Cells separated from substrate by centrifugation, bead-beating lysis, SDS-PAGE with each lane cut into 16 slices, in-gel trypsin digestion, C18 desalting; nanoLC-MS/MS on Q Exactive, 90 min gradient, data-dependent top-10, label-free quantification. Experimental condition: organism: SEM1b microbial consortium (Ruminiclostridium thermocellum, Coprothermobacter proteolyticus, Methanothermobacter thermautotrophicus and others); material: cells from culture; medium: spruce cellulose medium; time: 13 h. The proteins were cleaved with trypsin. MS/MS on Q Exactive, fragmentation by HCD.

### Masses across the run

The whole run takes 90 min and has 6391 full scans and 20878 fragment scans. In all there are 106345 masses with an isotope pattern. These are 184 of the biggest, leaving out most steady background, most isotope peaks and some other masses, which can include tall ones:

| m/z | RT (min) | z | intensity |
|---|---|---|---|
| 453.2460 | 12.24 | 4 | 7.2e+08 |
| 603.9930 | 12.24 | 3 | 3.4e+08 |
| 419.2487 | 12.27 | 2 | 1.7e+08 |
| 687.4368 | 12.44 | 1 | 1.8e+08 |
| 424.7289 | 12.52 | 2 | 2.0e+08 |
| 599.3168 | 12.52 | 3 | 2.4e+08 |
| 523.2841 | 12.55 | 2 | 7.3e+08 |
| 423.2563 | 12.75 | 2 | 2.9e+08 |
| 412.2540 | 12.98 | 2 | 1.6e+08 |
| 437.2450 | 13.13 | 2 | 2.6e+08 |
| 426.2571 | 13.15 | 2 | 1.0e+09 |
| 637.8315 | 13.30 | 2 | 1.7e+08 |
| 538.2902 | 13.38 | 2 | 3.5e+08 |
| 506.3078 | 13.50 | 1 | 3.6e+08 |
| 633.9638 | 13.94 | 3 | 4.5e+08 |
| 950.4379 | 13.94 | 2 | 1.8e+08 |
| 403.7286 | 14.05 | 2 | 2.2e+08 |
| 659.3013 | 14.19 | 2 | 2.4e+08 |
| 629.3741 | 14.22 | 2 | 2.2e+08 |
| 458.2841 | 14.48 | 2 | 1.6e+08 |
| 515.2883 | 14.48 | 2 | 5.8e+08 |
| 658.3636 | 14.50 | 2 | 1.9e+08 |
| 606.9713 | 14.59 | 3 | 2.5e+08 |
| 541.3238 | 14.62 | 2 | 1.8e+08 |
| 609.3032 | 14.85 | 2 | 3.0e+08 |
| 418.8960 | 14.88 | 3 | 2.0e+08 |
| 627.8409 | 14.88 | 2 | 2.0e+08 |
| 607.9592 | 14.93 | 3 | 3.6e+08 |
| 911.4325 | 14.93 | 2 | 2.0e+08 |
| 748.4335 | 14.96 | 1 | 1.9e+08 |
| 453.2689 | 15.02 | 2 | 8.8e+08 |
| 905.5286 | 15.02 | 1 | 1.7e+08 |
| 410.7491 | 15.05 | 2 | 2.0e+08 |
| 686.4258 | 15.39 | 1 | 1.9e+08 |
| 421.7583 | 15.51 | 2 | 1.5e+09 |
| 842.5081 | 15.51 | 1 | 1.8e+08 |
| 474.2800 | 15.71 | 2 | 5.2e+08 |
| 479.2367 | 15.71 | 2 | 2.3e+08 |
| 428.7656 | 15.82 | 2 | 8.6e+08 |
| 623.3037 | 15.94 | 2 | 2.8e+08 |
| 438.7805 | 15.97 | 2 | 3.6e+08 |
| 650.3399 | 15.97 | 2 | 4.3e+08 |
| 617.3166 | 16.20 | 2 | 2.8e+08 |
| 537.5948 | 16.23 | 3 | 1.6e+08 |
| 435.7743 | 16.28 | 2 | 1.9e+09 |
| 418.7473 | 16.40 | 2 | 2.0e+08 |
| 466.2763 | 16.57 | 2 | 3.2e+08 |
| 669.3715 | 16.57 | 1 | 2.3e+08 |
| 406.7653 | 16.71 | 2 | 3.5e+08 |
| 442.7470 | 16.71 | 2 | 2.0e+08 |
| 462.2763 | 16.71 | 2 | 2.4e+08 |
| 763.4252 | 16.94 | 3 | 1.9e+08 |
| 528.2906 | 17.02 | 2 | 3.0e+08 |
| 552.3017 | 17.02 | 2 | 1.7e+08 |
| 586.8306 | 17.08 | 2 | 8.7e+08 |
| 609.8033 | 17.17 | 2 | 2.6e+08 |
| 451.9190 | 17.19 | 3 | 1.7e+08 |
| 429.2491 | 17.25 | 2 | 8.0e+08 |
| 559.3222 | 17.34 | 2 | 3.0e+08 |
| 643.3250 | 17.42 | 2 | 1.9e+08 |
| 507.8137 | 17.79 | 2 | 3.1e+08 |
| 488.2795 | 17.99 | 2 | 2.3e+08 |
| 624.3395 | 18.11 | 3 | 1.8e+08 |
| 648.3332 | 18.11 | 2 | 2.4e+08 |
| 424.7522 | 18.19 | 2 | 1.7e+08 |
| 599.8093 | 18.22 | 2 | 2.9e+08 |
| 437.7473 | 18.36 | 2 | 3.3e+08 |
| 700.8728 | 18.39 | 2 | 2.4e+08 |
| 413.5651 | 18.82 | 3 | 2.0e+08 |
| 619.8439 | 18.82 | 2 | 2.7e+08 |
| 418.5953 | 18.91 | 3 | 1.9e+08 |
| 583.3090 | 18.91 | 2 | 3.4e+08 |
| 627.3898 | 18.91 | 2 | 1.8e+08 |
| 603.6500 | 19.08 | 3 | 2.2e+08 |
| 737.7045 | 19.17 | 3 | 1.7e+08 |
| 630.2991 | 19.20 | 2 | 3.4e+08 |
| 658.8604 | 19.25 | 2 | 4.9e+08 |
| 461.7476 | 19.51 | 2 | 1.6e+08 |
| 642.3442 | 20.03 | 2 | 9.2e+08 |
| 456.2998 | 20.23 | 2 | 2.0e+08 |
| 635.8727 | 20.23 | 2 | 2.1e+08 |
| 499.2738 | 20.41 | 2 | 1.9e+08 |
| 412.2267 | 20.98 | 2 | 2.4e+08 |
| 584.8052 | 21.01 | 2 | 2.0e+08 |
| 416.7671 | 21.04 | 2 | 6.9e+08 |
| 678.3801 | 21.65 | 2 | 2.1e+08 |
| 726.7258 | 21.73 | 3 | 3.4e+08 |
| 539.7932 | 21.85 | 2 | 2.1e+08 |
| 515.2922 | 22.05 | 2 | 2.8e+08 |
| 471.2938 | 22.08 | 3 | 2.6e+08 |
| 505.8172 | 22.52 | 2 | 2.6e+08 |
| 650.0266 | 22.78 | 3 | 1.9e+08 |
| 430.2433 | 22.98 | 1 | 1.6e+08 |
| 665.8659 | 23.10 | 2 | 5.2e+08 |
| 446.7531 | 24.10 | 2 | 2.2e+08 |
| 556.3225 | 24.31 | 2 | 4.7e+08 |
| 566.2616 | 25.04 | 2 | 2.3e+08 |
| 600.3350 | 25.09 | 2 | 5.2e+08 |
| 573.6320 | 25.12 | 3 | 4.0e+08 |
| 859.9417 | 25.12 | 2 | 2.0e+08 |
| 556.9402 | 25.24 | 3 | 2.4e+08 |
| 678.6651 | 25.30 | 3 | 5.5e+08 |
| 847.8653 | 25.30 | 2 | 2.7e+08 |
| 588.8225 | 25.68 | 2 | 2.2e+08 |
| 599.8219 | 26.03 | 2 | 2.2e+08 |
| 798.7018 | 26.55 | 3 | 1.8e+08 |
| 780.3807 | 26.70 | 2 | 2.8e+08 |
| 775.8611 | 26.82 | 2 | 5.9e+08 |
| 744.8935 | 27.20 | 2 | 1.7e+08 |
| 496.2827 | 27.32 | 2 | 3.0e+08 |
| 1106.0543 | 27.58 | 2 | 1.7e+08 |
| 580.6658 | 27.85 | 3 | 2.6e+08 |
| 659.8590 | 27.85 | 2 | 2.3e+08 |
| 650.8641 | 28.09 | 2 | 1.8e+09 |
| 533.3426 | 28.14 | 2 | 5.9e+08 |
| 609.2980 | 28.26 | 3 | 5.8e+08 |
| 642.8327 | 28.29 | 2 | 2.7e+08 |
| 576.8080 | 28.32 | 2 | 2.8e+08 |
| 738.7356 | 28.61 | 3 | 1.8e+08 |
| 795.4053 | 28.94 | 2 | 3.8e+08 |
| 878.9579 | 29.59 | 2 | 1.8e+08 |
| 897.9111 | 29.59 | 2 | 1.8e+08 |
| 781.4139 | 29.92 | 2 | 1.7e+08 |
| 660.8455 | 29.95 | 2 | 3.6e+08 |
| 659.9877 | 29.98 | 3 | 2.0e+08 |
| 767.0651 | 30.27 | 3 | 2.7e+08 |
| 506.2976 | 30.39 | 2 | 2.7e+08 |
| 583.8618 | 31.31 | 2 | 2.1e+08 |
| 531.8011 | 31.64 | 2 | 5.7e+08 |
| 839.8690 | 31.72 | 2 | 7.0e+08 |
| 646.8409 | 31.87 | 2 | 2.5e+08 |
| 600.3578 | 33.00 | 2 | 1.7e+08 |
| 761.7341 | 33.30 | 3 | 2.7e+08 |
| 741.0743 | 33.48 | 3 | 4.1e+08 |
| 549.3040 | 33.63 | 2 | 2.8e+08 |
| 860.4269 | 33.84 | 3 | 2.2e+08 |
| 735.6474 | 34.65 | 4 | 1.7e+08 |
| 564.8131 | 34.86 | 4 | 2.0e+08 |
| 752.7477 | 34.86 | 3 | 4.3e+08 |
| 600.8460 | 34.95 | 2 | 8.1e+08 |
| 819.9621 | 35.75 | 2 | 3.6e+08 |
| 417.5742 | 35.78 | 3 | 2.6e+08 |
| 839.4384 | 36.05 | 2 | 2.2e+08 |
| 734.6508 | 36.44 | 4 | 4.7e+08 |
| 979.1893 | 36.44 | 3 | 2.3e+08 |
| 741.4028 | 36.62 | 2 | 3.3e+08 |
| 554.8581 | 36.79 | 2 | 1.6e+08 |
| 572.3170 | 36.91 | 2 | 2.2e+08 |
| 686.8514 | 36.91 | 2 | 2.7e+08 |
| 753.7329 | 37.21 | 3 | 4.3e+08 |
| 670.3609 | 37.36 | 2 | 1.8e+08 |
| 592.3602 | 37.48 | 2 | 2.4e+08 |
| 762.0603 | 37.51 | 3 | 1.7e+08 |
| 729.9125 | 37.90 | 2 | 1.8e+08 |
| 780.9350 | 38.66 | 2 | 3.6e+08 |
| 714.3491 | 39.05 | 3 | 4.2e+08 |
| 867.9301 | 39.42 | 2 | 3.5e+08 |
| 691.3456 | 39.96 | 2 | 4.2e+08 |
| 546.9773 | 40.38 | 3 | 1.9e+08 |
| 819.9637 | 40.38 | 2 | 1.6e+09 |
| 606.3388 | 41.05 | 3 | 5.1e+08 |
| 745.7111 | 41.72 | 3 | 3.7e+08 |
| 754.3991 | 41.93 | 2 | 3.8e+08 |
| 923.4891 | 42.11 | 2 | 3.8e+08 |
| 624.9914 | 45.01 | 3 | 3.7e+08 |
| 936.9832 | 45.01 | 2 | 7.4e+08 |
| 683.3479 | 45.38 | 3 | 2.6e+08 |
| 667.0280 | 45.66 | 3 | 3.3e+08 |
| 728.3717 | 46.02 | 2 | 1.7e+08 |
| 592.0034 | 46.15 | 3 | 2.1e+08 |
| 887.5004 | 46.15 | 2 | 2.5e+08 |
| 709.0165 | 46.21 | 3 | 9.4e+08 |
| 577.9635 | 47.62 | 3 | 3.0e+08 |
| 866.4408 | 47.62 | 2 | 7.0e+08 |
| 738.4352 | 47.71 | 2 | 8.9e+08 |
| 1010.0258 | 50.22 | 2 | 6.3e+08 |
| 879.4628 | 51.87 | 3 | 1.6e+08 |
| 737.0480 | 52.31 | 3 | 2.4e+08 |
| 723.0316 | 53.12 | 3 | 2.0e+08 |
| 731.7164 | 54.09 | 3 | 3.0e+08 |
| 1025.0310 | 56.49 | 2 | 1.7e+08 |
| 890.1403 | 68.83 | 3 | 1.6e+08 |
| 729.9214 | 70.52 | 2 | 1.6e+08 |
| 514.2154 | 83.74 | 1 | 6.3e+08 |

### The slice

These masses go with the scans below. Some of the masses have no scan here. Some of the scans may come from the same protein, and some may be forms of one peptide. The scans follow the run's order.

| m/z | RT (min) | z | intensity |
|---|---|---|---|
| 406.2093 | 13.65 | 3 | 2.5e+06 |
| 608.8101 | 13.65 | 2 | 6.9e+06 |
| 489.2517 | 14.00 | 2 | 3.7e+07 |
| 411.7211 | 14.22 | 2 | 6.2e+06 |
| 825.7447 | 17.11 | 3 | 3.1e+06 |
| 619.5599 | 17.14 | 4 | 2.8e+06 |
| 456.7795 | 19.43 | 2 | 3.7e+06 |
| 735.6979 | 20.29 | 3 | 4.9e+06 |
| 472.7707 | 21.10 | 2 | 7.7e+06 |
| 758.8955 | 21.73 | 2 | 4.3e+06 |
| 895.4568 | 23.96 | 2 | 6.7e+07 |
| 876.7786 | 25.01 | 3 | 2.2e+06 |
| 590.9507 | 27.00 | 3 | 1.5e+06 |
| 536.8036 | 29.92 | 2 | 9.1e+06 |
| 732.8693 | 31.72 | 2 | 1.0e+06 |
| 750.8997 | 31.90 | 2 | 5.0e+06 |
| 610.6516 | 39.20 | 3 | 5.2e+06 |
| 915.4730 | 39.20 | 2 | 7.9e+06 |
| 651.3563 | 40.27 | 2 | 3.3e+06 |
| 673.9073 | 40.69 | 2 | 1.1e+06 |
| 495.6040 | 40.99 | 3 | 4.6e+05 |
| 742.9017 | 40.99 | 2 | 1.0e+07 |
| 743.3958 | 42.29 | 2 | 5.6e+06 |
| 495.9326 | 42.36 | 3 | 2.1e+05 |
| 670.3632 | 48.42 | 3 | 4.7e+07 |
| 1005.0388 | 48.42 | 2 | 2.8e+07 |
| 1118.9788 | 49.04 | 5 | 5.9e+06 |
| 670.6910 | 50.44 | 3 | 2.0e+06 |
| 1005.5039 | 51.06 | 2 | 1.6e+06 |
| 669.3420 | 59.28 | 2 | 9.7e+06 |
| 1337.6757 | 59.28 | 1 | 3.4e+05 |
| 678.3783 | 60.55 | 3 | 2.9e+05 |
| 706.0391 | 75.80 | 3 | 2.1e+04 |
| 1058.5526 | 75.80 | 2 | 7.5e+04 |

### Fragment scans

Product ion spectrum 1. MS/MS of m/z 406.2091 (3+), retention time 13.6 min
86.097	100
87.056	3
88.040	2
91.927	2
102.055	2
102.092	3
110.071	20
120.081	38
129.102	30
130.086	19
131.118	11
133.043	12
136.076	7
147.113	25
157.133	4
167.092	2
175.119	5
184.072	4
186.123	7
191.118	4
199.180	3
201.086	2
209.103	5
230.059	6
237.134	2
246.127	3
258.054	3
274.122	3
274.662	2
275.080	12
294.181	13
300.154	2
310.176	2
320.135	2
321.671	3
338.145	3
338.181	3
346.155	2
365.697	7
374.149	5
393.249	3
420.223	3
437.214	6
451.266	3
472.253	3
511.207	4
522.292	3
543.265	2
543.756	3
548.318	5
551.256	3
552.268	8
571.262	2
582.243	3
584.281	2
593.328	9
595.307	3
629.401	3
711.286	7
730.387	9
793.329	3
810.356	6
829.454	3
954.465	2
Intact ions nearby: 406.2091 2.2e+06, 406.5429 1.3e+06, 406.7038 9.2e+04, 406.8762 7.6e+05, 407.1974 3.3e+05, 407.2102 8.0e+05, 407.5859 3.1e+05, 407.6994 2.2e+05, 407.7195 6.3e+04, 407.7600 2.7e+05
Ion assignments: Imm-L/I 86.097, Imm-F 120.081, y1-H2O 129.102, y1 147.113, Imm-H 110.071, y1-NH3 130.086, y2 294.181, Imm-C(cam) 133.043, internal-C[Carbamidomethyl]N 275.080, y6 730.387, y5 593.328, y9++ 552.268, y6++ 365.697, internal-VHAE 437.214, internal-C[Carbamidomethyl]NV 374.149, internal-HA 209.103, internal-C[Carbamidomethyl]NVH 511.207, Imm-N 87.056, y7 829.454, y4 522.292, internal-HAE 338.145, y9-NH3++ 543.756, b2 274.122, y3 393.249, y8++ 472.253, a2 246.127, internal-HAE-H2O 320.135, internal-AE 201.086, Imm-E 102.055, internal-AEV 300.154, y9-H2O++ 543.265, internal-VH 237.134
ID: LC[Carbamidomethyl]NVHAEVFK 0.99
From: PAC domain-containing protein (SAMN05660923_01359, A0A1H2X6M1, Tepidimicrobium xylanilyticum)

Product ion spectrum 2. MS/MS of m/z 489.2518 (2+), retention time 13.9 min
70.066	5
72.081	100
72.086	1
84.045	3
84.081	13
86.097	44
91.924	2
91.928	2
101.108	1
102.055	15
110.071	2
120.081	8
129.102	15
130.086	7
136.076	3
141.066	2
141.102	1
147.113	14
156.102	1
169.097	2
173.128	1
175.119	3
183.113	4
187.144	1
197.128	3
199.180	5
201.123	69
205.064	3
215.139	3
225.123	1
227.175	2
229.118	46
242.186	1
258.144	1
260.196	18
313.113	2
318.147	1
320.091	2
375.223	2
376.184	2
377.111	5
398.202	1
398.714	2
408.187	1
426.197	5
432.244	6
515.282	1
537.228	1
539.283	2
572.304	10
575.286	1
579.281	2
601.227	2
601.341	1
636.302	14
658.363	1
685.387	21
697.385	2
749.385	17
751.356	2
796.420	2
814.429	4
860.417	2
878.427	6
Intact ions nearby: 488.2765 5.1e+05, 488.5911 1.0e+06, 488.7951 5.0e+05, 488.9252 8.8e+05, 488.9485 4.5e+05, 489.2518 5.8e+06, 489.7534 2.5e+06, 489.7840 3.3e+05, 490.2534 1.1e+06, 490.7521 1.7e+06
Ion assignments: Imm-V 72.081, a2 201.123, b2 229.118, y6 749.385, y1-H2O 129.102, Imm-E 102.055, y1 147.113, Imm-K-NH3 84.081, y1-NH3 130.086, y7 878.427, Imm-P 70.066, Imm-E-H2O 84.045, internal-VP 197.128, y7-H2O 860.417, Imm-K 101.108
ID: VEVPESW[Trp->Kynurenin]K 0.25; alternatively YYIYDIK 0.05; alternatively anything else 0.70
From: Pyruvate-ferredoxin/flavodoxin oxidoreductase (SAMN05660923_00950, A0A1H2UW66, Tepidimicrobium xylanilyticum), if the peptide is right

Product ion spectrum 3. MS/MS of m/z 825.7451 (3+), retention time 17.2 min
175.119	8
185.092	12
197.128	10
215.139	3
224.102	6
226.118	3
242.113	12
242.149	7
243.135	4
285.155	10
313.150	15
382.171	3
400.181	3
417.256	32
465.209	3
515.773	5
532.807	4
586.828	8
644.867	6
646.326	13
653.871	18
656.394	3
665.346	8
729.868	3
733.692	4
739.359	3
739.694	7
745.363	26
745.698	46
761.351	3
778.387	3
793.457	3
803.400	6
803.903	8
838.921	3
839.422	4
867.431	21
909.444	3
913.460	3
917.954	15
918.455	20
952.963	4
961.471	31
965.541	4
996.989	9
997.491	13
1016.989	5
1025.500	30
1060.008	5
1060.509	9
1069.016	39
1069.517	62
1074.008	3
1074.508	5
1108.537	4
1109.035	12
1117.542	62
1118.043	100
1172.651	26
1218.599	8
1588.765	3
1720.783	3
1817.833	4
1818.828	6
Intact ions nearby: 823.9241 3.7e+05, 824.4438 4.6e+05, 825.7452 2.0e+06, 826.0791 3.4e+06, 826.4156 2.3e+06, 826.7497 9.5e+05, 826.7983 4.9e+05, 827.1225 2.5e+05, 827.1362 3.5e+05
Ion assignments: y21++ 13C 1118.043, y20++ 13C 1069.517, y21++ 1117.542, y21+++ 13C 745.698, y20++ 1069.016, y3 417.256, y17++ 961.471, y19++ 1025.500, y21+++ 745.363, y15++ 867.431, y16++ 13C 918.455, internal-PSGA 313.150, y16++ 917.954, y18++ 13C 997.491, y5 646.326, y21-NH3++ 1109.035, internal-PSG 242.113, internal-PS 185.092, internal-VP 197.128, y20-NH3++ 1060.509, y18++ 996.989, y1 175.119, y11++ 665.346, y13++ 13C 803.903, b3 242.149, y13++ 803.400, internal-PSG-H2O 224.102, y20-H2O++ 1060.008, y19-NH3++ 1016.989, y8++ 515.773, y21-H2O++ 1108.537, internal-EL 243.135, y14++ 13C 839.422, y17-NH3++ 952.963, internal-EL-CO 215.139, internal-PSGAS 400.181, y13-NH3 1588.765, y14++ 838.921, y12++ 729.868, y6 761.351, y22+++ 778.387, y16-NH3++ 909.444
ID: AAVPSGASTGAFEAVELRDNDKNR 0.99
From: Enolase (eno, A3DBQ5, Acetivibrio thermocellus)

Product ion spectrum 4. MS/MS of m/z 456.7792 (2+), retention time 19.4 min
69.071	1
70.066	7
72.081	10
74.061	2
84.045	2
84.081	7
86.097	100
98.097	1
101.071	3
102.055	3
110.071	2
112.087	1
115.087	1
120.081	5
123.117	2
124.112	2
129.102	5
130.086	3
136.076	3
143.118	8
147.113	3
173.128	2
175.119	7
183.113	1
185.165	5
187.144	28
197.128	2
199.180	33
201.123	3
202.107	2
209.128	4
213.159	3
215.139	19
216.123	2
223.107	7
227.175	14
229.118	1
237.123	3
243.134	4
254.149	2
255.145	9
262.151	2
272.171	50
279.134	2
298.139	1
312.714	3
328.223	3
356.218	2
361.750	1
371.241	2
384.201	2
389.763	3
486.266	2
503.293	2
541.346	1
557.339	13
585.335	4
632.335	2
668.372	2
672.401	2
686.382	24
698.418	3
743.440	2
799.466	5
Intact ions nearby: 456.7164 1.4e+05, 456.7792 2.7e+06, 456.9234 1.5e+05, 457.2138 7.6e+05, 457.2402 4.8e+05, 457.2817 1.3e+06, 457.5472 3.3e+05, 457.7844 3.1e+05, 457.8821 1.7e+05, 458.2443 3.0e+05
Ion assignments: Imm-L/I 86.097, y2 272.171, internal-LI-CO 199.180, a2 187.144, b2 215.139, internal-LI 227.175, Imm-V 72.081, y2-NH3 255.145, y1 175.119, Imm-P 70.066, internal-IV-CO 185.165, y5 585.335, y6 698.418, b3 328.223, internal-IV 213.159, a1 74.061, y4 486.266, b2-H2O 197.128, Imm-R-NH3 112.087
ID: TLIVVDPR 0.98
From: Formylmethanofuran dehydrogenase subunit B (DNK57_03445, A0A842YQB5, Methanothermobacter thermautotrophicus)

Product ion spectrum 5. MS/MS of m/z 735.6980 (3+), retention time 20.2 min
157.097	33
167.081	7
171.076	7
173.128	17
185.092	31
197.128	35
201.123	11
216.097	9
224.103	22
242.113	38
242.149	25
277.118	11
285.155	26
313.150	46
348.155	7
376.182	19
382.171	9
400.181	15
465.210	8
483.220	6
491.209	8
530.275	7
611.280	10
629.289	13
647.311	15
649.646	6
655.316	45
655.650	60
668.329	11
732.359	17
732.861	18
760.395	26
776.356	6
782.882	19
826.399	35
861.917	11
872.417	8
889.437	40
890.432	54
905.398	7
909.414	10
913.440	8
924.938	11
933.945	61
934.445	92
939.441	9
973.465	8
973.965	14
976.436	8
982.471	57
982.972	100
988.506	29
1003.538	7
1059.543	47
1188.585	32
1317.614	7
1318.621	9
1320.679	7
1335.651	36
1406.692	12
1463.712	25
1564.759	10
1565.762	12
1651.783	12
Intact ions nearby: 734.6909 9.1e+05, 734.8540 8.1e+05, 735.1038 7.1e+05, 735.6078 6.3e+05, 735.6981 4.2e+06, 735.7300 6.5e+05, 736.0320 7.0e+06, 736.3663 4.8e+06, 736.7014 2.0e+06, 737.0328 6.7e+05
Compared with scan 3, this peptide measures about 270.14 Da lighter. The peaks in common include that scan's b3. Shifted by that mass, divided by the ion's charge: that scan's y5 to 376.182 (y3 here), y6 to 491.209 (y4 here), y11++ to 530.275 (y9++ here), y13++ to 668.329 (y11++ here), y15++ to 732.359 (y13++ here).
Ion assignments: y19++ 13C 982.972, y18++ 13C 934.445, y18++ 933.945, y19+++ 13C 655.650, y19++ 982.471, y17++ 890.432, y9 1059.543, internal-PSGA 313.150, y19+++ 655.316, y7 889.437, internal-PSG 242.113, y11 1335.651, y15++ 826.399, internal-VP 197.128, internal-PS-CO 157.097, y10 1188.585, internal-PS 185.092, y8 988.506, y6 760.395, b3 242.149, y13 1463.712, internal-PSG-H2O 224.103, y3 376.182, y14++ 782.882, y13++ 13C 732.861, y13++ 732.359, internal-PSGAS 400.181, y5 647.311, y19-NH3++ 973.965, y14 13C 1565.762, y15 1651.783, y12 1406.692, y11++ 668.329, y16++ 861.917, y18-H2O++ 924.938, internal-FE 277.118, y14 1564.759, y11-NH3 1318.621, internal-SGA 216.097, y4 491.209, y19-H2O++ 973.465, y7-NH3 872.417, internal-AFE 348.155, y9++ 530.275, internal-PS-H2O 167.081
ID: AAVPSGASTGAFEAVELRDNDK 0.99
From: Enolase (eno, A3DBQ5, Acetivibrio thermocellus)

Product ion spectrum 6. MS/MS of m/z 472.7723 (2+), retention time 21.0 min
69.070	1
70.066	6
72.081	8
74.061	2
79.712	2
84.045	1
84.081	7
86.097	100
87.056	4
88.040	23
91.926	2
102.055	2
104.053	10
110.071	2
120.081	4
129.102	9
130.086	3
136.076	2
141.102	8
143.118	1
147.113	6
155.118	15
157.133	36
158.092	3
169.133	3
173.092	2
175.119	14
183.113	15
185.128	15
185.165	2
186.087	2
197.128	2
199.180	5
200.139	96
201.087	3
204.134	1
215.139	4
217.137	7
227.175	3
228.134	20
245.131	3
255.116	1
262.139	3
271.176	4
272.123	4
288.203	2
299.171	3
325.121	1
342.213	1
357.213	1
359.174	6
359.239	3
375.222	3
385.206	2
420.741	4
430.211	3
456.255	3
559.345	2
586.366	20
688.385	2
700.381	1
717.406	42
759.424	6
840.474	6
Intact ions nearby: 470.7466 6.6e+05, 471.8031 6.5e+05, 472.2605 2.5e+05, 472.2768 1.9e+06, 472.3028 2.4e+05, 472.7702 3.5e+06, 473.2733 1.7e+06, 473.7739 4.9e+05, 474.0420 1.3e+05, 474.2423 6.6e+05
Ion assignments: none
ID: not identified

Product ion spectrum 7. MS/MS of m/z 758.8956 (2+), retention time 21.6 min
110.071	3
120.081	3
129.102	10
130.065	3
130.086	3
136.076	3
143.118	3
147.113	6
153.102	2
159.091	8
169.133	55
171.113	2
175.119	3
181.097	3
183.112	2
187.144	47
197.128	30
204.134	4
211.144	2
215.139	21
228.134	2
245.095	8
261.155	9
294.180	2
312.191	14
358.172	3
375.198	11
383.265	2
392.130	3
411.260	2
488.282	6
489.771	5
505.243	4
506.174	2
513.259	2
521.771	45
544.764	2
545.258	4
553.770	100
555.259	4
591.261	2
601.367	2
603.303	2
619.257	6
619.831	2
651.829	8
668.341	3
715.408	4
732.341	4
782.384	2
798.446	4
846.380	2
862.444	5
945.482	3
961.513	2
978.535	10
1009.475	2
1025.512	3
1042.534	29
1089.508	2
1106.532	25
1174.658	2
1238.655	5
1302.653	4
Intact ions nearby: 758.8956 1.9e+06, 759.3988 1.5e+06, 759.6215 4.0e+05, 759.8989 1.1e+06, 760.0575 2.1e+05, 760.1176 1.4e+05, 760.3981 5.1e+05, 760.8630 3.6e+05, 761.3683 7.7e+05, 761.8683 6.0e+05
Ion assignments: y10++ 553.770, a2 187.144, y10-CH4SO++ 521.771, b2-H2O 197.128, y10-CH4SO 1042.534, y10 1106.532, b2 215.139, b3 312.191, y4 375.198, y1-H2O 129.102, y3 261.155, internal-PM[Oxidation] 245.095, y12++ 651.829, y5 488.282, y1 147.113, internal-PM[Oxidation]M[Oxidation]NI 619.257, y8 862.444, y12-CH4SO 1238.655, y12 1302.653, y10-NH3++ 545.258, internal-PM[Oxidation]M[Oxidation]NII 732.341, y9++ 505.243, y7 715.408, y8-CH4SO 798.446, y2 204.134, y1-NH3 130.086, y9-CH4SO 945.482, y4-NH3 358.172, internal-PM[Oxidation]M[Oxidation] 392.130, internal-PM[Oxidation]M[Oxidation]N 506.174, internal-NI 228.134, a4 383.265, y11++ 603.303, y9 1009.475, y12-CH4SO++ 619.831, internal-LP 211.144, b3-H2O 294.180, b4 411.260, y6 601.367, y10-NH3 1089.508
ID: TLPVPM[Oxidation]M[Oxidation]NIINGGK 0.99
From: Enolase (eno, A3DBQ5, Acetivibrio thermocellus)

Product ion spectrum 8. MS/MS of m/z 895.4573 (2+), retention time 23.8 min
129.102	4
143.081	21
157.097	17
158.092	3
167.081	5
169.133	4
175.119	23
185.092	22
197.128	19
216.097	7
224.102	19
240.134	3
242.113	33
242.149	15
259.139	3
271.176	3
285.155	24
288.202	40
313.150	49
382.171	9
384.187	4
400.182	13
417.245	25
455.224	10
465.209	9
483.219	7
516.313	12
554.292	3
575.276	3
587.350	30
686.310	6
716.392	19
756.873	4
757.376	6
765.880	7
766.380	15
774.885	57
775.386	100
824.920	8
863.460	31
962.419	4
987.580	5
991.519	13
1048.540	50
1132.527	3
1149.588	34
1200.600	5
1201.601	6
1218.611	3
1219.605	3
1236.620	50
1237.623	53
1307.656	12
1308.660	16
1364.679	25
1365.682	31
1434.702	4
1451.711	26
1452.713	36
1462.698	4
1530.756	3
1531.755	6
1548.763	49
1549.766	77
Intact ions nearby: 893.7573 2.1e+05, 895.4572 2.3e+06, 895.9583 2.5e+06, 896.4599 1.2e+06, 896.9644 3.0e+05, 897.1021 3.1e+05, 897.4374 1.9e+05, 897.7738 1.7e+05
Ion assignments: none
ID: no confident match

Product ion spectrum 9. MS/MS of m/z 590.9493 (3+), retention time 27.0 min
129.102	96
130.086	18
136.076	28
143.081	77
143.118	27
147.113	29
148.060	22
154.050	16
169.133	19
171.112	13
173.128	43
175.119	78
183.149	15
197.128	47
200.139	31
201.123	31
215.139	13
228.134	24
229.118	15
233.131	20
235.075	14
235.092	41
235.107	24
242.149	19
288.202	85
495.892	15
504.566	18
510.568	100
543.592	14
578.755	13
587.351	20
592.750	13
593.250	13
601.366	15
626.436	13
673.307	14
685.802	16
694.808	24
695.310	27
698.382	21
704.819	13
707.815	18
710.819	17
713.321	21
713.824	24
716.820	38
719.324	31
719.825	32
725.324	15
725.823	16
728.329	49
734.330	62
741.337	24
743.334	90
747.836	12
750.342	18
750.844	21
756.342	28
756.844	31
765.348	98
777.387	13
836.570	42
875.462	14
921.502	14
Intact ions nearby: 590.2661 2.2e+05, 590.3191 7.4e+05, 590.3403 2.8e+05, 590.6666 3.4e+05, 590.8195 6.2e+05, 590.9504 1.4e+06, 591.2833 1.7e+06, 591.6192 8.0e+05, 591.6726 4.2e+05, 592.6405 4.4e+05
Ion assignments: y15+++ 510.568, y15++ 765.348, y2 288.202, y1 175.119, b2 143.081, y14++ 716.820, y15-H2O++ 13C 756.844, y15-H2O++ 756.342, y5 587.351, b3 242.149, y14-H2O++ 707.815, y16+++ 543.592, y13++ 673.307
ID: AAVPSGASTGAFEAVELR with a calcium ion in place of two protons (+37.947 Da); the site is not settled 0.40; alternatively anything else 0.60
From: Enolase (eno, A3DBQ5, Acetivibrio thermocellus), if the peptide is right

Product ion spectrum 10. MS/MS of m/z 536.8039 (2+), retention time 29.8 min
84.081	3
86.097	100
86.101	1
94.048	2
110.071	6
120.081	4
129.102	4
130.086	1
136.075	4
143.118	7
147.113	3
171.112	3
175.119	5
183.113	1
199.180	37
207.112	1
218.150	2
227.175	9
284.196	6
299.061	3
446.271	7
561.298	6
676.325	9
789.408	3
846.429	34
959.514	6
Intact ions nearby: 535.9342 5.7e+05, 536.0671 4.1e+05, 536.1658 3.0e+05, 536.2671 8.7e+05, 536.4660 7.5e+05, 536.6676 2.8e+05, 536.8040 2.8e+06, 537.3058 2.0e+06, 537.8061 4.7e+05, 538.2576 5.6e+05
Ion assignments: Imm-L/I 86.097, a2 199.180, y7 846.429, b2 227.175, internal-IG-CO 143.118, y4 561.298, y8 959.514, b3 284.196, y1 175.119, Imm-K-NH3 84.081, internal-IG 171.112, y6 789.408
ID: IIGVEEEKR 0.85; alternatively anything else 0.15
From: AAA domain-containing protein (SAMN05660923_02791, A0A1H3DYK9, Tepidimicrobium xylanilyticum)

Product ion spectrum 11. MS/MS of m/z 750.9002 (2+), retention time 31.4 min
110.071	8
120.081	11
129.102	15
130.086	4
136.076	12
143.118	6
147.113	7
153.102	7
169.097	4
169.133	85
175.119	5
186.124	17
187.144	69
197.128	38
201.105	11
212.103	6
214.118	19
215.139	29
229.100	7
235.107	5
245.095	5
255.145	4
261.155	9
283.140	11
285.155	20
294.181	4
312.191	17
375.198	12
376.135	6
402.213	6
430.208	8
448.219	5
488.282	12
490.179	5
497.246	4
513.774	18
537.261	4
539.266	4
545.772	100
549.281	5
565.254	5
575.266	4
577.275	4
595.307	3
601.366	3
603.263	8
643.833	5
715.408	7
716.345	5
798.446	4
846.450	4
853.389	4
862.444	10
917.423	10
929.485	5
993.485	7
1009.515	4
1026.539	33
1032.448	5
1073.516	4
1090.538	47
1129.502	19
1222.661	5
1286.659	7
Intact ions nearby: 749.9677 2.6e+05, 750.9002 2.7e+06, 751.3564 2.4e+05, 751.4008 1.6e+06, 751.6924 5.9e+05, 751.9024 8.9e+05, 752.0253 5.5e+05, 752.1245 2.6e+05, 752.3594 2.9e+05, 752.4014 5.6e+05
Against scan 7, the neutral mass is about 15.99 Da lighter. Shared peaks include scan 7's b3, y1, y3, y4, y5, y6, y7 and y8. Shifted by that mass, divided by the ion's charge: scan 7's y9 to 993.485, y9++ to 497.246, y10 to 1090.538, y10++ to 545.772, y11++ to 595.307.
Ion assignments: y10++ 545.772, a2 187.144, y10 1090.538, b2-H2O 197.128, y10-CH4SO 1026.539, b2 215.139, internal-ING 285.155, y10-CH4SO++ 513.774, b3 312.191, y2-H2O 186.124, y1-H2O 129.102, y4 375.198, y5 488.282, internal-PM-CO 201.105, y8 862.444, y3 261.155, internal-PMM[Oxidation]NI 603.263, y7 715.408, y9 993.485, internal-PM 229.100, y12 1286.659, y1 147.113, internal-PMM[Oxidation] 376.135, internal-PMM[Oxidation]N 490.179, y12-CH4SO 1222.661, y9-CH4SO 929.485, internal-PMM[Oxidation]NII 716.345, y12++ 643.833, y10-NH3 1073.516, y9++ 497.246, y8-CH4SO 798.446, y1-NH3 130.086, y10-NH3++ 537.261, b3-H2O 294.181, y6 601.366, y11++ 595.307
ID: TLPVPMM[Oxidation]NIINGGK 0.75; alternatively TLPVPM[Oxidation]MNIINGGK 0.20
From: Enolase (eno, A3DBQ5, Acetivibrio thermocellus)

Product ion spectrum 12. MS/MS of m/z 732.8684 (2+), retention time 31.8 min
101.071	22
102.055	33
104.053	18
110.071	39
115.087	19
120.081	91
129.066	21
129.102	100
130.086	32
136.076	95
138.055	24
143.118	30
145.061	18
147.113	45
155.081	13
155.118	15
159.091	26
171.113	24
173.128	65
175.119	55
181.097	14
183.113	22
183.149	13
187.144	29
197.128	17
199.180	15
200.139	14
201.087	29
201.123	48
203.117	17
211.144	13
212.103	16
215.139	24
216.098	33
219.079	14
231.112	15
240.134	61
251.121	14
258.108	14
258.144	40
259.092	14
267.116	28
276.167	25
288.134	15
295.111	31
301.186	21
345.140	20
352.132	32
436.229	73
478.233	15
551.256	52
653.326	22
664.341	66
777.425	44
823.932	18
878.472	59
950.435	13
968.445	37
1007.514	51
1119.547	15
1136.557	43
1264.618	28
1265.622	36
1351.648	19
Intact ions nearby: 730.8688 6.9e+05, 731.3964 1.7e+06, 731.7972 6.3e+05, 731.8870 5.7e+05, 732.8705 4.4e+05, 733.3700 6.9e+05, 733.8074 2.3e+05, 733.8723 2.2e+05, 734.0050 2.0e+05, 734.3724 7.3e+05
Ion assignments: Imm-F 120.081, y3 436.229, y5 664.341, a2 173.128, b3-H2O 240.134, y7 878.472, y1 175.119, y4 551.256, y8 1007.514, b2 201.123, y6 777.425, y9 1136.557, b3 258.144, y11 13C 1265.622, internal-SGA 216.098, Imm-E 102.055, internal-AE 201.087, internal-TL-CO 187.144, y11 1264.618, internal-TL 215.139, internal-GA-CO 101.071, b2-H2O 183.113, internal-GA 129.066, internal-SGAE 345.140, y12 1351.648, internal-SG 145.061, internal-TL-H2O 197.128, internal-EE 259.092, internal-GAE 258.108
ID: LSGAEETLLDFNR 0.99
From: Aspartyl/glutamyl-tRNA(Asn/Gln) amidotransferase subunit B (gatB, B5Y6U9, Coprothermobacter proteolyticus)

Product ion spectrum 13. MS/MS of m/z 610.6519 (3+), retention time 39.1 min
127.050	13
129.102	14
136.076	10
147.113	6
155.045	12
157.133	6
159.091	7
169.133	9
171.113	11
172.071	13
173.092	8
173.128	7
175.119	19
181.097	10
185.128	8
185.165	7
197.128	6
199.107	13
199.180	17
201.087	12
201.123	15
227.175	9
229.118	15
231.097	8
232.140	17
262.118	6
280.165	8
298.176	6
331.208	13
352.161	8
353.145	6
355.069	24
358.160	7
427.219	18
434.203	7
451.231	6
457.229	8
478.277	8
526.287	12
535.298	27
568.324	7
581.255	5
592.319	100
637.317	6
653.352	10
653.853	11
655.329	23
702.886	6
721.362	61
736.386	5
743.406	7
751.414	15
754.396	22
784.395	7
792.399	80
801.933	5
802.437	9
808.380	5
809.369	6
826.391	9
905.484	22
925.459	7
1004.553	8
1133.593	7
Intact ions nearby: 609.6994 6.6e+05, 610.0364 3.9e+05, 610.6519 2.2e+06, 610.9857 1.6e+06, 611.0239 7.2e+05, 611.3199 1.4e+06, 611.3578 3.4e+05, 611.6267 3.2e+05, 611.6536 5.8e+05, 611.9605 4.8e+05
Ion assignments: y6 592.319, y8 792.399, y7 721.362, y5 535.298, internal-PTVEVE 655.329, y9 905.484, y1 175.119, internal-PTVE 427.219, y2 232.140, internal-TV 201.123, internal-VE 229.118, b2 172.071, y3 331.208, internal-PT 199.107, internal-PTVEV 526.287, b2-NH3 155.045, internal-AE 201.087, internal-PT-CO 171.113, internal-PT-H2O 181.097, b8 826.391, y4 478.277, internal-IA 185.128, y10 1004.553, internal-AE-CO 173.092, internal-PTV-H2O 280.165, internal-VEVE 457.229, b4-H2O 352.161, b9 925.459, internal-EVE 358.160, internal-TV-CO 173.128, y11 1133.593, internal-IA-CO 157.133, b5-H2O 451.231, internal-GGF 262.118, b8-NH3 809.369, b4-NH3 353.145, internal-PTV 298.176, b8-H2O 808.380, b6-NH3 581.255
ID: GNPTVEVEVIAEGGFVGR 0.99
From: Enolase (eno, A3DBQ5, Acetivibrio thermocellus)

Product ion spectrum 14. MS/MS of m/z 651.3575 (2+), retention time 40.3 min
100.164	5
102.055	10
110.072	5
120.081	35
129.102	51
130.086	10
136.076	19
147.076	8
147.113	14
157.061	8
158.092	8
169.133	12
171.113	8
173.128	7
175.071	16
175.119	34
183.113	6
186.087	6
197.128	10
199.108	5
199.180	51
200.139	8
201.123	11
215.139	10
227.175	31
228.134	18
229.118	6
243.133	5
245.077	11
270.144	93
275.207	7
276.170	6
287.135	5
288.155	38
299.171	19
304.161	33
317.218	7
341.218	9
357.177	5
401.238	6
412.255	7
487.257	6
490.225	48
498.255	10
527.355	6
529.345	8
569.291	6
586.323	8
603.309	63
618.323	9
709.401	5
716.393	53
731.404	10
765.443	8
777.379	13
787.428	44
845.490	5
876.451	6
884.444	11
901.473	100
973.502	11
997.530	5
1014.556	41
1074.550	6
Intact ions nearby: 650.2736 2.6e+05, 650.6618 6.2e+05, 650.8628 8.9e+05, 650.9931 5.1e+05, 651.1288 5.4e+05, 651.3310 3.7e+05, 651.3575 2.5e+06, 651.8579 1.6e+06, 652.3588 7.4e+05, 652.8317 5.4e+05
Ion assignments: y8 901.473, b3-H2O 270.144, y5 603.309, y6 716.393, internal-LL-CO 199.180, y4 490.225, y7 787.428, y9 1014.556, b3 288.155, y1 175.119, y2 304.161, internal-LL 227.175, internal-LNA 299.171, internal-LN 228.134, b2 175.071, y8-NH3 884.444, internal-SL 201.123, b5-NH3 498.255, Imm-E 102.055, internal-LLN 341.218, a2 147.076, internal-LN-CO 200.139, y1-NH3 158.092, b2-H2O 157.061, b6 586.323, internal-LG 171.113, internal-LLNA 412.255, internal-SL-CO 173.128, internal-NA 186.087, b4 401.238, internal-SL-H2O 183.113, b6-NH3 569.291, y9-NH3 997.530, y2-NH3 287.135
ID: SSLLNAILGEER 0.99
From: GTPase Der (engA, F4LT36, Tepidanaerobacter acetatoxydans)

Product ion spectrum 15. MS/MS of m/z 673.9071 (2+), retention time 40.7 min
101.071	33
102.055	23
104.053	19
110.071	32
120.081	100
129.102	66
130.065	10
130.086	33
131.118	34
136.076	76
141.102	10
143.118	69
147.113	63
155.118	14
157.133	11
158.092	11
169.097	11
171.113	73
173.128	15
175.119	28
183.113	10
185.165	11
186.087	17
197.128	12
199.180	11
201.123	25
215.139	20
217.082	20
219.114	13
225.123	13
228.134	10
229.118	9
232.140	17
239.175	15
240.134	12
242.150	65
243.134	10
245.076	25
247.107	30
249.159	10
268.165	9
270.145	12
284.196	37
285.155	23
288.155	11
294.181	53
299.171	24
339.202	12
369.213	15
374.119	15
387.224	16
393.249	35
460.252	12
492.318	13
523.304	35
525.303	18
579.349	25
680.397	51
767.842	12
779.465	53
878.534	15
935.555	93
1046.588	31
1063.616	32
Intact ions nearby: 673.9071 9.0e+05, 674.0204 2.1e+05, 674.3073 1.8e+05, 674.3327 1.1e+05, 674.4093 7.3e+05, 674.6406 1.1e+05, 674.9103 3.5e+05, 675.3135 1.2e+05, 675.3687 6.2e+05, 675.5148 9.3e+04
Ion assignments: Imm-F 120.081, y9 935.555, b2 171.113, a2 143.118, y1-H2O 129.102, internal-IQ 242.150, y1 147.113, y7 779.465, y2 294.181, y6 680.397, b3 284.196, y3 393.249, y10-H2O++ 523.304, Imm-Q 101.071, y1-NH3 130.086, y10 1063.616, y10-NH3 1046.588, internal-VT 201.123, y5 579.349, internal-IQG 299.171, internal-QGV 285.155, internal-QG 186.087, internal-VVTS 387.224, y8 878.534, internal-VT-CO 173.128, y4 492.318, internal-VTS-H2O 270.145, internal-QG-CO 158.092, internal-VTS 288.155, internal-VT-H2O 183.113
ID: GLIQGVVTSVVFK 0.99
From: Spermidine/putrescine import ATP-binding protein PotA (potA, L7VNI4, Thermoclostridium stercorarium)

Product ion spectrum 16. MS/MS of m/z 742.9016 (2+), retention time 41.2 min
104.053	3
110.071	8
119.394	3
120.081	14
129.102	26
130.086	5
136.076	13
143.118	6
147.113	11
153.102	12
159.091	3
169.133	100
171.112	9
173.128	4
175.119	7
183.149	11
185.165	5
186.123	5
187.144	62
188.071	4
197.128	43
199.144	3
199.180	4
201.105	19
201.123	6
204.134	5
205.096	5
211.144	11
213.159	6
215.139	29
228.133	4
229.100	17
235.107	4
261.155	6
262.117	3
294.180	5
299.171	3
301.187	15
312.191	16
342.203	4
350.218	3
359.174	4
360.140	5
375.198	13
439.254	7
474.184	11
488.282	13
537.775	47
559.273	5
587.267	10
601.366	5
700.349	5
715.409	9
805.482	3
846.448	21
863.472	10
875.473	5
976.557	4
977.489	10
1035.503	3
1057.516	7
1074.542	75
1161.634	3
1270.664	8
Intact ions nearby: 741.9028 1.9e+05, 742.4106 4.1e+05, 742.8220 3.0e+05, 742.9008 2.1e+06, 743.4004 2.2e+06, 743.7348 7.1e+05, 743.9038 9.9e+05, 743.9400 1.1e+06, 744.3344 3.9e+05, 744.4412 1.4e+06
Relative to scan 7, the neutral mass is about 31.99 Da lighter. Recurring here: that scan's b3, y1, y2, y3, y4, y5, y6 and y7. Shifted by that mass, divided by the ion's charge: scan 7's y9 to 977.489, y10 to 1074.542, y10++ to 537.775, y12 to 1270.664.
Ion assignments: y10 1074.542, a2 187.144, y10++ 537.775, b2-H2O 197.128, b2 215.139, y1-H2O 129.102, y8 846.448, internal-PM-CO 201.105, internal-PM 229.100, b3 312.191, y4 375.198, y5 488.282, internal-LP-CO 183.149, internal-LP 211.144, internal-PMMN 474.184, y1 147.113, y9 977.489, internal-PMMNI 587.267, y7 715.409, y12 1270.664, y10-NH3 1057.516, y3 261.155, y2 204.134, internal-PMMNII 700.349, y6 601.366, y1-NH3 130.086, b3-H2O 294.180, y2-H2O 186.123, internal-PMM 360.140, internal-NI 228.133, internal-MNI 359.174, Imm-M 104.053
ID: TLPVPMMNIINGGK 0.99
From: Enolase (eno, A3DBQ5, Acetivibrio thermocellus)

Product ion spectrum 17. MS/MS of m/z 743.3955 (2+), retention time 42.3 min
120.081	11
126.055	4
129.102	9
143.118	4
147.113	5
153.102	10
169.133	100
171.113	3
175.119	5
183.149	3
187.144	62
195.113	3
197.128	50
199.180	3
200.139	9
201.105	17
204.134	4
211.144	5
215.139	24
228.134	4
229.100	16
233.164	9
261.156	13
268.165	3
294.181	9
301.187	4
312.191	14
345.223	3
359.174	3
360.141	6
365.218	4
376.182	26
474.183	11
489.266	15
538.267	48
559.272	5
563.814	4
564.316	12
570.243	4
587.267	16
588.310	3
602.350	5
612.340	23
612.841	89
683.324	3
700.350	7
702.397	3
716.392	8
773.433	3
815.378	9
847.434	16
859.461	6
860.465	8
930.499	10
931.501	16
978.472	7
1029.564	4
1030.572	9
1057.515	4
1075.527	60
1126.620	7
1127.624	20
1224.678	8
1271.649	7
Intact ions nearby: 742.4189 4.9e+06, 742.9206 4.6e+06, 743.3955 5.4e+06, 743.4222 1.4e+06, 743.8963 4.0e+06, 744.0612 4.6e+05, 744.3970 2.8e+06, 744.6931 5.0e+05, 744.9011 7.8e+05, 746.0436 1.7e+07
Compared with scan 16, this peptide measures about 0.99 Da heavier. Shared peaks include scan 16's b2, b3, y1, y2 and y3. Shifted by that mass: scan 16's y4 to 376.182, y5 to 489.266, y6 to 602.350, y7 to 716.392, y8 to 847.434.
Ion assignments: a2 187.144, y10 1075.527, b2-H2O 197.128, y10++ 538.267, y4 376.182, b2 215.139, internal-PM-CO 201.105, internal-PMMNI 587.267, internal-PM 229.100, y8 847.434, y5 489.266, b3 312.191, y3 261.156, internal-PMMN 474.183, y1-H2O 129.102, internal-NI-CO 200.139, b3-H2O 294.181, y7 716.392, y12 1271.649, internal-PMMNII 700.350, y9 978.472, internal-PMM 360.141, y6 602.350, y1 147.113, internal-LP 211.144, y2 204.134, internal-NI 228.134, internal-LP-CO 183.149, internal-MNI 359.174
ID: TLPVPMMNIIN[Deamidated]GGK 0.99
From: Enolase (eno, A3DBQ5, Acetivibrio thermocellus)

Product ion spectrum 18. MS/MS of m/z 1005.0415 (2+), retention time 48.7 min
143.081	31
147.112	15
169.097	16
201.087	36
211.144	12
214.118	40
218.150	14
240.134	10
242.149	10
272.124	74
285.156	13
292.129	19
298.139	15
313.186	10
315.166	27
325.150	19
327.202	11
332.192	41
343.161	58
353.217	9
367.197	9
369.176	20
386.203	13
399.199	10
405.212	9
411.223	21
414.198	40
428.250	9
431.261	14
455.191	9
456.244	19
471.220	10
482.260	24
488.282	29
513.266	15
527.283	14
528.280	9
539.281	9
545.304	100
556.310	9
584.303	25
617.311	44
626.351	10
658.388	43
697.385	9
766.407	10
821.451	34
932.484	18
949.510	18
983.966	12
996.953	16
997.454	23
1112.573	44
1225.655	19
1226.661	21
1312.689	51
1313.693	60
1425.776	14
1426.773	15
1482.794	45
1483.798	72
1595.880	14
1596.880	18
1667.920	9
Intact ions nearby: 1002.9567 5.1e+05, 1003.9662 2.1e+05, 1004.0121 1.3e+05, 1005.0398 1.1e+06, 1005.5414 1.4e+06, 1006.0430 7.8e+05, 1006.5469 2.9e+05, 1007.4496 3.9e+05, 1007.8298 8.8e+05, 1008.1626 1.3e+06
Ion assignments: y6 545.304, internal-AAE 272.124, y14 13C 1483.798, y12 13C 1313.693, b4 343.161, y12 1312.689, y14 1482.794, y10 1112.573, y7 658.388, y3 332.192, b5 414.198, b3 214.118, internal-AE 201.087, y8 821.451, b2 143.081, y5 488.282, y3-NH3 315.166, b7 584.303, y11 13C 1226.661, b4-H2O 325.150, internal-YQ 292.129, y11 1225.655, y15 13C 1596.880, y9 949.510, y9-NH3 932.484, y13 13C 1426.773, y1 147.112, y2 218.150, y4 431.261, y15 1595.880, b6 527.283, y13 1425.776, internal-VNA 285.156, a5 386.203, internal-IGGV 327.202, internal-ALG 242.149, b9-H2O 766.407, a7 556.310, b8 697.385, internal-LYQ 405.212, y6-NH3 528.280, internal-YQY 455.191
ID: AAAEALGLSLYQYIGGVNAK 0.99
From: Enolase (eno, A3DBQ5, Acetivibrio thermocellus)

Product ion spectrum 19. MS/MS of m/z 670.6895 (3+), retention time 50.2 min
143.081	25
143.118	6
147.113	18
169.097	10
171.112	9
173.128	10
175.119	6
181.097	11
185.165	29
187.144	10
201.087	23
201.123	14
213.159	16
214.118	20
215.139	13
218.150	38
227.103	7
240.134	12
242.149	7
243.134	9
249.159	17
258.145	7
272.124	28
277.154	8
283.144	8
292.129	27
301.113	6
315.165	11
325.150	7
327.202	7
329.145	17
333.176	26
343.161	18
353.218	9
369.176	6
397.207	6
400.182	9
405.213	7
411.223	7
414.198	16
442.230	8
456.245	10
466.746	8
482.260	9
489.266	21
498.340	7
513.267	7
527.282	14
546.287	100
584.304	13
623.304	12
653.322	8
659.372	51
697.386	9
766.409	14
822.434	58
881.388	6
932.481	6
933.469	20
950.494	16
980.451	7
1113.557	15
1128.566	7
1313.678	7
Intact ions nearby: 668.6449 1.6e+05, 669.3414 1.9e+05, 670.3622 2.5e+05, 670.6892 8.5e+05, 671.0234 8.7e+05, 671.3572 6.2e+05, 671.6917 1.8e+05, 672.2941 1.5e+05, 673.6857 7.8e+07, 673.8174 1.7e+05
Relative to scan 18, this peptide measures about 0.98 Da heavier. Recurring here: scan 18's b3, b4, b5, b6, b7, b8, y1 and y2. Moved by the same mass: scan 18's y3 to 333.176, y5 to 489.266, y6 to 546.287, y7 to 659.372, y8 to 822.434.
Ion assignments: y6 546.287, y8 822.434, y7 659.372, y2 218.150, internal-AAE 272.124, internal-YQ 292.129, y3 333.176, b2 143.081, internal-AE 201.087, y5 489.266, y9-NH3 933.469, b3 214.118, y1 147.113, b4 343.161, internal-GGVN[Deamidated] 329.145, internal-LY-CO 249.159, y9 950.494, b5 414.198, y10 1113.557, b9-H2O 766.409, y2-NH3 201.123, b6 527.282, b7 584.304, internal-GLS-H2O 240.134, y3-H2O 315.165, b8 697.386, internal-LG 171.112, internal-LY 277.154, internal-LYQ 405.213, b4-H2O 325.150, internal-ALG 242.149, internal-IGGV 327.202, internal-GLS 258.145, y12 1313.678, internal-LG-CO 143.118
ID: AAAEALGLSLYQYIGGVN[Deamidated]AK 0.99
From: Enolase (eno, A3DBQ5, Acetivibrio thermocellus)

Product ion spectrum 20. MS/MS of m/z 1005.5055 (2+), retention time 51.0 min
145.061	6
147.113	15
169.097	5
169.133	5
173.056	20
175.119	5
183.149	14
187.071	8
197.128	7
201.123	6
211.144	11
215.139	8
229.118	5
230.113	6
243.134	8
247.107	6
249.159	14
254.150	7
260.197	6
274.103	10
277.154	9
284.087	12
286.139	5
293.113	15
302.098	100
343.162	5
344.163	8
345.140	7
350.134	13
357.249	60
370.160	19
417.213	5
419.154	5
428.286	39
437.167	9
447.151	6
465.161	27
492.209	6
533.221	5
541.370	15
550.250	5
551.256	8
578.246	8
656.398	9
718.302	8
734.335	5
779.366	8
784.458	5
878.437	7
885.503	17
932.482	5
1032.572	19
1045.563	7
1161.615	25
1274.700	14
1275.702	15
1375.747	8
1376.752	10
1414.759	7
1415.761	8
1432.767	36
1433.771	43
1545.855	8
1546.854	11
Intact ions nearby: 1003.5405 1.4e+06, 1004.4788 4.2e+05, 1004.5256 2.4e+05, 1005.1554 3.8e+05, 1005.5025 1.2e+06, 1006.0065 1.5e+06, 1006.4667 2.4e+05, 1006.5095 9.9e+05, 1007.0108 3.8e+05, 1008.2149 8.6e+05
Ion assignments: b3 302.098, y3 357.249, y13 13C 1433.771, y4 428.286, y13 1432.767, b4 465.161, y10 1161.615, b2 173.056, y9 1032.572, y8 885.503, y1 147.113, y11 13C 1275.702, y5 541.370, internal-EY 293.113, internal-YL-CO 249.159, y11 1274.700, internal-PI-CO 183.149, internal-GEY 350.134, b3-H2O 284.087, internal-PI 211.144, y14 13C 1546.854, y12 13C 1376.752, a3 274.103, internal-YL 277.154, y6 656.398, a4 437.167, internal-TL 215.139, b5 578.246, internal-GE 187.071, y14 1545.855, y12 1375.747, y13-H2O 13C 1415.761, b7-H2O 718.302, internal-LE 243.134, y13-H2O 1414.759, internal-TQN[Deamidated] 345.140, internal-TL-H2O 197.128, a2 145.061, internal-TQ 230.113, b4-H2O 447.151, internal-FTQN[Deamidated] 492.209, y2 260.197, internal-N[Deamidated]I-CO 201.123, a5 550.250, internal-N[Deamidated]I 229.118, y7 784.458, internal-AP 169.097
ID: DGEYLGTLEFTQN[Deamidated]IAPIK 0.95
From: PAC domain-containing protein (SAMN05660923_01359, A0A1H2X6M1, Tepidimicrobium xylanilyticum)

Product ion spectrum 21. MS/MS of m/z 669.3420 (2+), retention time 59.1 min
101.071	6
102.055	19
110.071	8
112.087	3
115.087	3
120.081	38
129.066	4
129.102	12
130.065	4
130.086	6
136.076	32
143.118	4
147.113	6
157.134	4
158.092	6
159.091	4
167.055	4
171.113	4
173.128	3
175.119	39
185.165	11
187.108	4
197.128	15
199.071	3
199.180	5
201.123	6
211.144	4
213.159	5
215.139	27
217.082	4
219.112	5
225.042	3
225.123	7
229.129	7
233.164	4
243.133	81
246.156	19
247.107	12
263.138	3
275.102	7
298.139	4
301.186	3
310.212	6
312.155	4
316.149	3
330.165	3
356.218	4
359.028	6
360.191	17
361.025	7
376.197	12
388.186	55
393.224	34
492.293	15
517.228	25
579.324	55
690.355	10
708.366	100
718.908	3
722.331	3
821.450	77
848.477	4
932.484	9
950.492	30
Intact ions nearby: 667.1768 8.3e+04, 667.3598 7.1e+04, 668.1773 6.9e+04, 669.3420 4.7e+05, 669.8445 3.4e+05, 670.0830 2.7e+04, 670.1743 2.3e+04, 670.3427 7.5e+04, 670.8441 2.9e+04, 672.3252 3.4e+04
Ion assignments: y6 708.366, internal-LE 243.133, y7 821.450, b3 388.186, y5 579.324, y1 175.119, Imm-F 120.081, y3 393.224, Imm-Y 136.076, y8 950.492, internal-LE-CO 215.139, b4 517.228, Imm-E 102.055, y2 246.156, a3 360.191, y4 492.293, y3-NH3 376.197, a2 247.107, y6-H2O 690.355, y8-H2O 932.484, y2-NH3 229.129, internal-LE-H2O 225.123, b2 275.102, y1-NH3 158.092, Imm-Q 101.071, internal-FA 219.112, internal-ESV-H2O 298.139, internal-LEI 356.218, internal-ES 217.082, internal-SV 187.108, internal-IES-H2O 312.155, internal-ESV 316.149, internal-IES 330.165, internal-ES-H2O 199.071, Imm-R-NH3 112.087
ID: [Gln->pyro-Glu]-QYLEIESVFAR 0.99
From: Enolase (eno, A3DBQ5, Acetivibrio thermocellus)

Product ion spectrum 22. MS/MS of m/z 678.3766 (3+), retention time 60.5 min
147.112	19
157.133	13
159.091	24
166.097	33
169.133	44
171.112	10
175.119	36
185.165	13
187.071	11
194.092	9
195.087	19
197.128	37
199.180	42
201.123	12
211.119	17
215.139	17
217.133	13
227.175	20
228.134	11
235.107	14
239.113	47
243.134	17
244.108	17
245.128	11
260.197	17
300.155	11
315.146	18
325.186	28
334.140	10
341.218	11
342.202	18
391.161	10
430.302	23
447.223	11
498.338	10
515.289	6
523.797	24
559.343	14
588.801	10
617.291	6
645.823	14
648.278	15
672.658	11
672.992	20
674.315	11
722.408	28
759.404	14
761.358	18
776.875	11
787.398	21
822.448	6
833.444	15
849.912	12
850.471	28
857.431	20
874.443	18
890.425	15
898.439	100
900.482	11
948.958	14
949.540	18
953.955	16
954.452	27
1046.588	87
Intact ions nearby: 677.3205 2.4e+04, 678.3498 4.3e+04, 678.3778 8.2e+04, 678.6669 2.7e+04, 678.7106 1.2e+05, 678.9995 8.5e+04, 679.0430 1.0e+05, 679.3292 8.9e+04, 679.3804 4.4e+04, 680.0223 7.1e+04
Ion assignments: none
ID: unknown

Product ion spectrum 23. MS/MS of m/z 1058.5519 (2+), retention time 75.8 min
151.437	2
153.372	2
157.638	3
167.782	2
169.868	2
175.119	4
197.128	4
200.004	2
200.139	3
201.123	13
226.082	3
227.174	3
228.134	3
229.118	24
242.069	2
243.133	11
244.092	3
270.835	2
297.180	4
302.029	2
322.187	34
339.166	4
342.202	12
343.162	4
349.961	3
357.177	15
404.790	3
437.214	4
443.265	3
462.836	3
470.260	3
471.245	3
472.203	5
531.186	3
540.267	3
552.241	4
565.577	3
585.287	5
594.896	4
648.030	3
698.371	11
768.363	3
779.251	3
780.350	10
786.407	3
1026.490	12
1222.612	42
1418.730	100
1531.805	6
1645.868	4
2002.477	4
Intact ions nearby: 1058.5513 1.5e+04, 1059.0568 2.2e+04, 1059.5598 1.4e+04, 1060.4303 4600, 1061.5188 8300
Ion assignments: y12 1418.730, y10 1222.612, y2 322.187, b2 229.118, internal-LEN 357.177, a2 201.123, b3 342.202, y8 1026.490, b6 698.371, internal-LE 243.133, y6 780.350, y13 1531.805, b5 585.287, y14 1645.868, internal-PV 197.128, y3 437.214, y4 552.241, internal-LEN-H2O 339.166, y1 175.119, internal-VPVF 443.265, internal-EN-H2O 226.082, internal-NL-CO 200.139, b4 471.245, internal-NL 228.134, internal-LL 227.174, internal-LLEN 470.260, internal-EN 244.092
ID: DLLENLPVPVFVLDDDFR 0.99
From: histidine kinase (COPRO5265_0560, B5Y818, Coprothermobacter proteolyticus)

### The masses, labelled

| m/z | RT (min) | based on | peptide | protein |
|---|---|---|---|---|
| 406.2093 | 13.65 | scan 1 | LC[Carbamidomethyl]NVHAEVFK | PAC domain-containing protein (A0A1H2X6M1) |
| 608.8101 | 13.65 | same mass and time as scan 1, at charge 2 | LC[Carbamidomethyl]NVHAEVFK | PAC domain-containing protein (A0A1H2X6M1) |
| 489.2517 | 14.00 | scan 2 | VEVPESW[Trp->Kynurenin]K (only a guess) | Pyruvate-ferredoxin/flavodoxin oxidoreductase (A0A1H2UW66), if the peptide is right |
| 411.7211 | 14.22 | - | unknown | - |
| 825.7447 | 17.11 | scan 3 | AAVPSGASTGAFEAVELRDNDKNR | eno |
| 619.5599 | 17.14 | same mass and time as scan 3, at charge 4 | AAVPSGASTGAFEAVELRDNDKNR | eno |
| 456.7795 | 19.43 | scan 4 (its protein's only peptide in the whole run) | TLIVVDPR | Formylmethanofuran dehydrogenase subunit B (A0A842YQB5) (rests on one peptide) |
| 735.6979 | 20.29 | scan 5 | AAVPSGASTGAFEAVELRDNDK | eno |
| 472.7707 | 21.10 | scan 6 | unknown | - |
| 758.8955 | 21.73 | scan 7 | TLPVPM[Oxidation]M[Oxidation]NIINGGK | eno |
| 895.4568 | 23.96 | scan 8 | unknown | - |
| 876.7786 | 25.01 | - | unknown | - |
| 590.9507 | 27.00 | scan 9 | AAVPSGASTGAFEAVELR with a calcium ion in place of two protons (+37.947 Da) (unlocalised) (only a guess) | eno, if the peptide is right |
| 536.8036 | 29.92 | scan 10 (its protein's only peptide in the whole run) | IIGVEEEKR | AAA domain-containing protein (A0A1H3DYK9) (rests on one peptide) |
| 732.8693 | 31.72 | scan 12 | LSGAEETLLDFNR | gatB |
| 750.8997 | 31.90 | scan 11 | TLPVPMM[Oxidation]NIINGGK (site uncertain) | eno |
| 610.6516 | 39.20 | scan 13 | GNPTVEVEVIAEGGFVGR | eno |
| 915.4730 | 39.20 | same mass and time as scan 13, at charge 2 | GNPTVEVEVIAEGGFVGR | eno |
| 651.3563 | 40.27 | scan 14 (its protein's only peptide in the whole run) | SSLLNAILGEER | engA (rests on one peptide) |
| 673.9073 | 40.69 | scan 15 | GLIQGVVTSVVFK | potA |
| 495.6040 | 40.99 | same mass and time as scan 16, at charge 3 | TLPVPMMNIINGGK | eno |
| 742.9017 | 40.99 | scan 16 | TLPVPMMNIINGGK | eno |
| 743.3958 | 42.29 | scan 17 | TLPVPMMNIIN[Deamidated]GGK | eno |
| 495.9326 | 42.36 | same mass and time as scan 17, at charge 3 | TLPVPMMNIIN[Deamidated]GGK | eno |
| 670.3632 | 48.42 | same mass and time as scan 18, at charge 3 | AAAEALGLSLYQYIGGVNAK | eno |
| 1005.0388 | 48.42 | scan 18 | AAAEALGLSLYQYIGGVNAK | eno |
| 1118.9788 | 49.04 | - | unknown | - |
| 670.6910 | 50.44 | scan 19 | AAAEALGLSLYQYIGGVN[Deamidated]AK | eno |
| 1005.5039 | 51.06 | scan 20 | DGEYLGTLEFTQN[Deamidated]IAPIK | PAC domain-containing protein (A0A1H2X6M1) |
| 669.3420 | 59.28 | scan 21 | [Gln->pyro-Glu]-QYLEIESVFAR | eno |
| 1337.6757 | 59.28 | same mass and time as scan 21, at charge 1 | [Gln->pyro-Glu]-QYLEIESVFAR | eno |
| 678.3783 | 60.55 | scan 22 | unknown | - |
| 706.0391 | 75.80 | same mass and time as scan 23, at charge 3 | DLLENLPVPVFVLDDDFR | histidine kinase (B5Y818) |
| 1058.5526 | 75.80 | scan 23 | DLLENLPVPVFVLDDDFR | histidine kinase (B5Y818) |

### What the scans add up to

- Scans 1 and 20: 2 peptides of PAC domain-containing protein (SAMN05660923_01359, A0A1H2X6M1, Tepidimicrobium xylanilyticum). These scans cover residues 67-76 and 375-392 of its 404 residues.
- Scans 3, 5, 7, 11, 13, 16, 17, 18, 19 and 21: 6 peptides of Enolase (eno, A3DBQ5, Acetivibrio thermocellus). These scans cover residues 3-13, 20-61 and 124-157 of its 433 residues. Scan 9 may belong here too.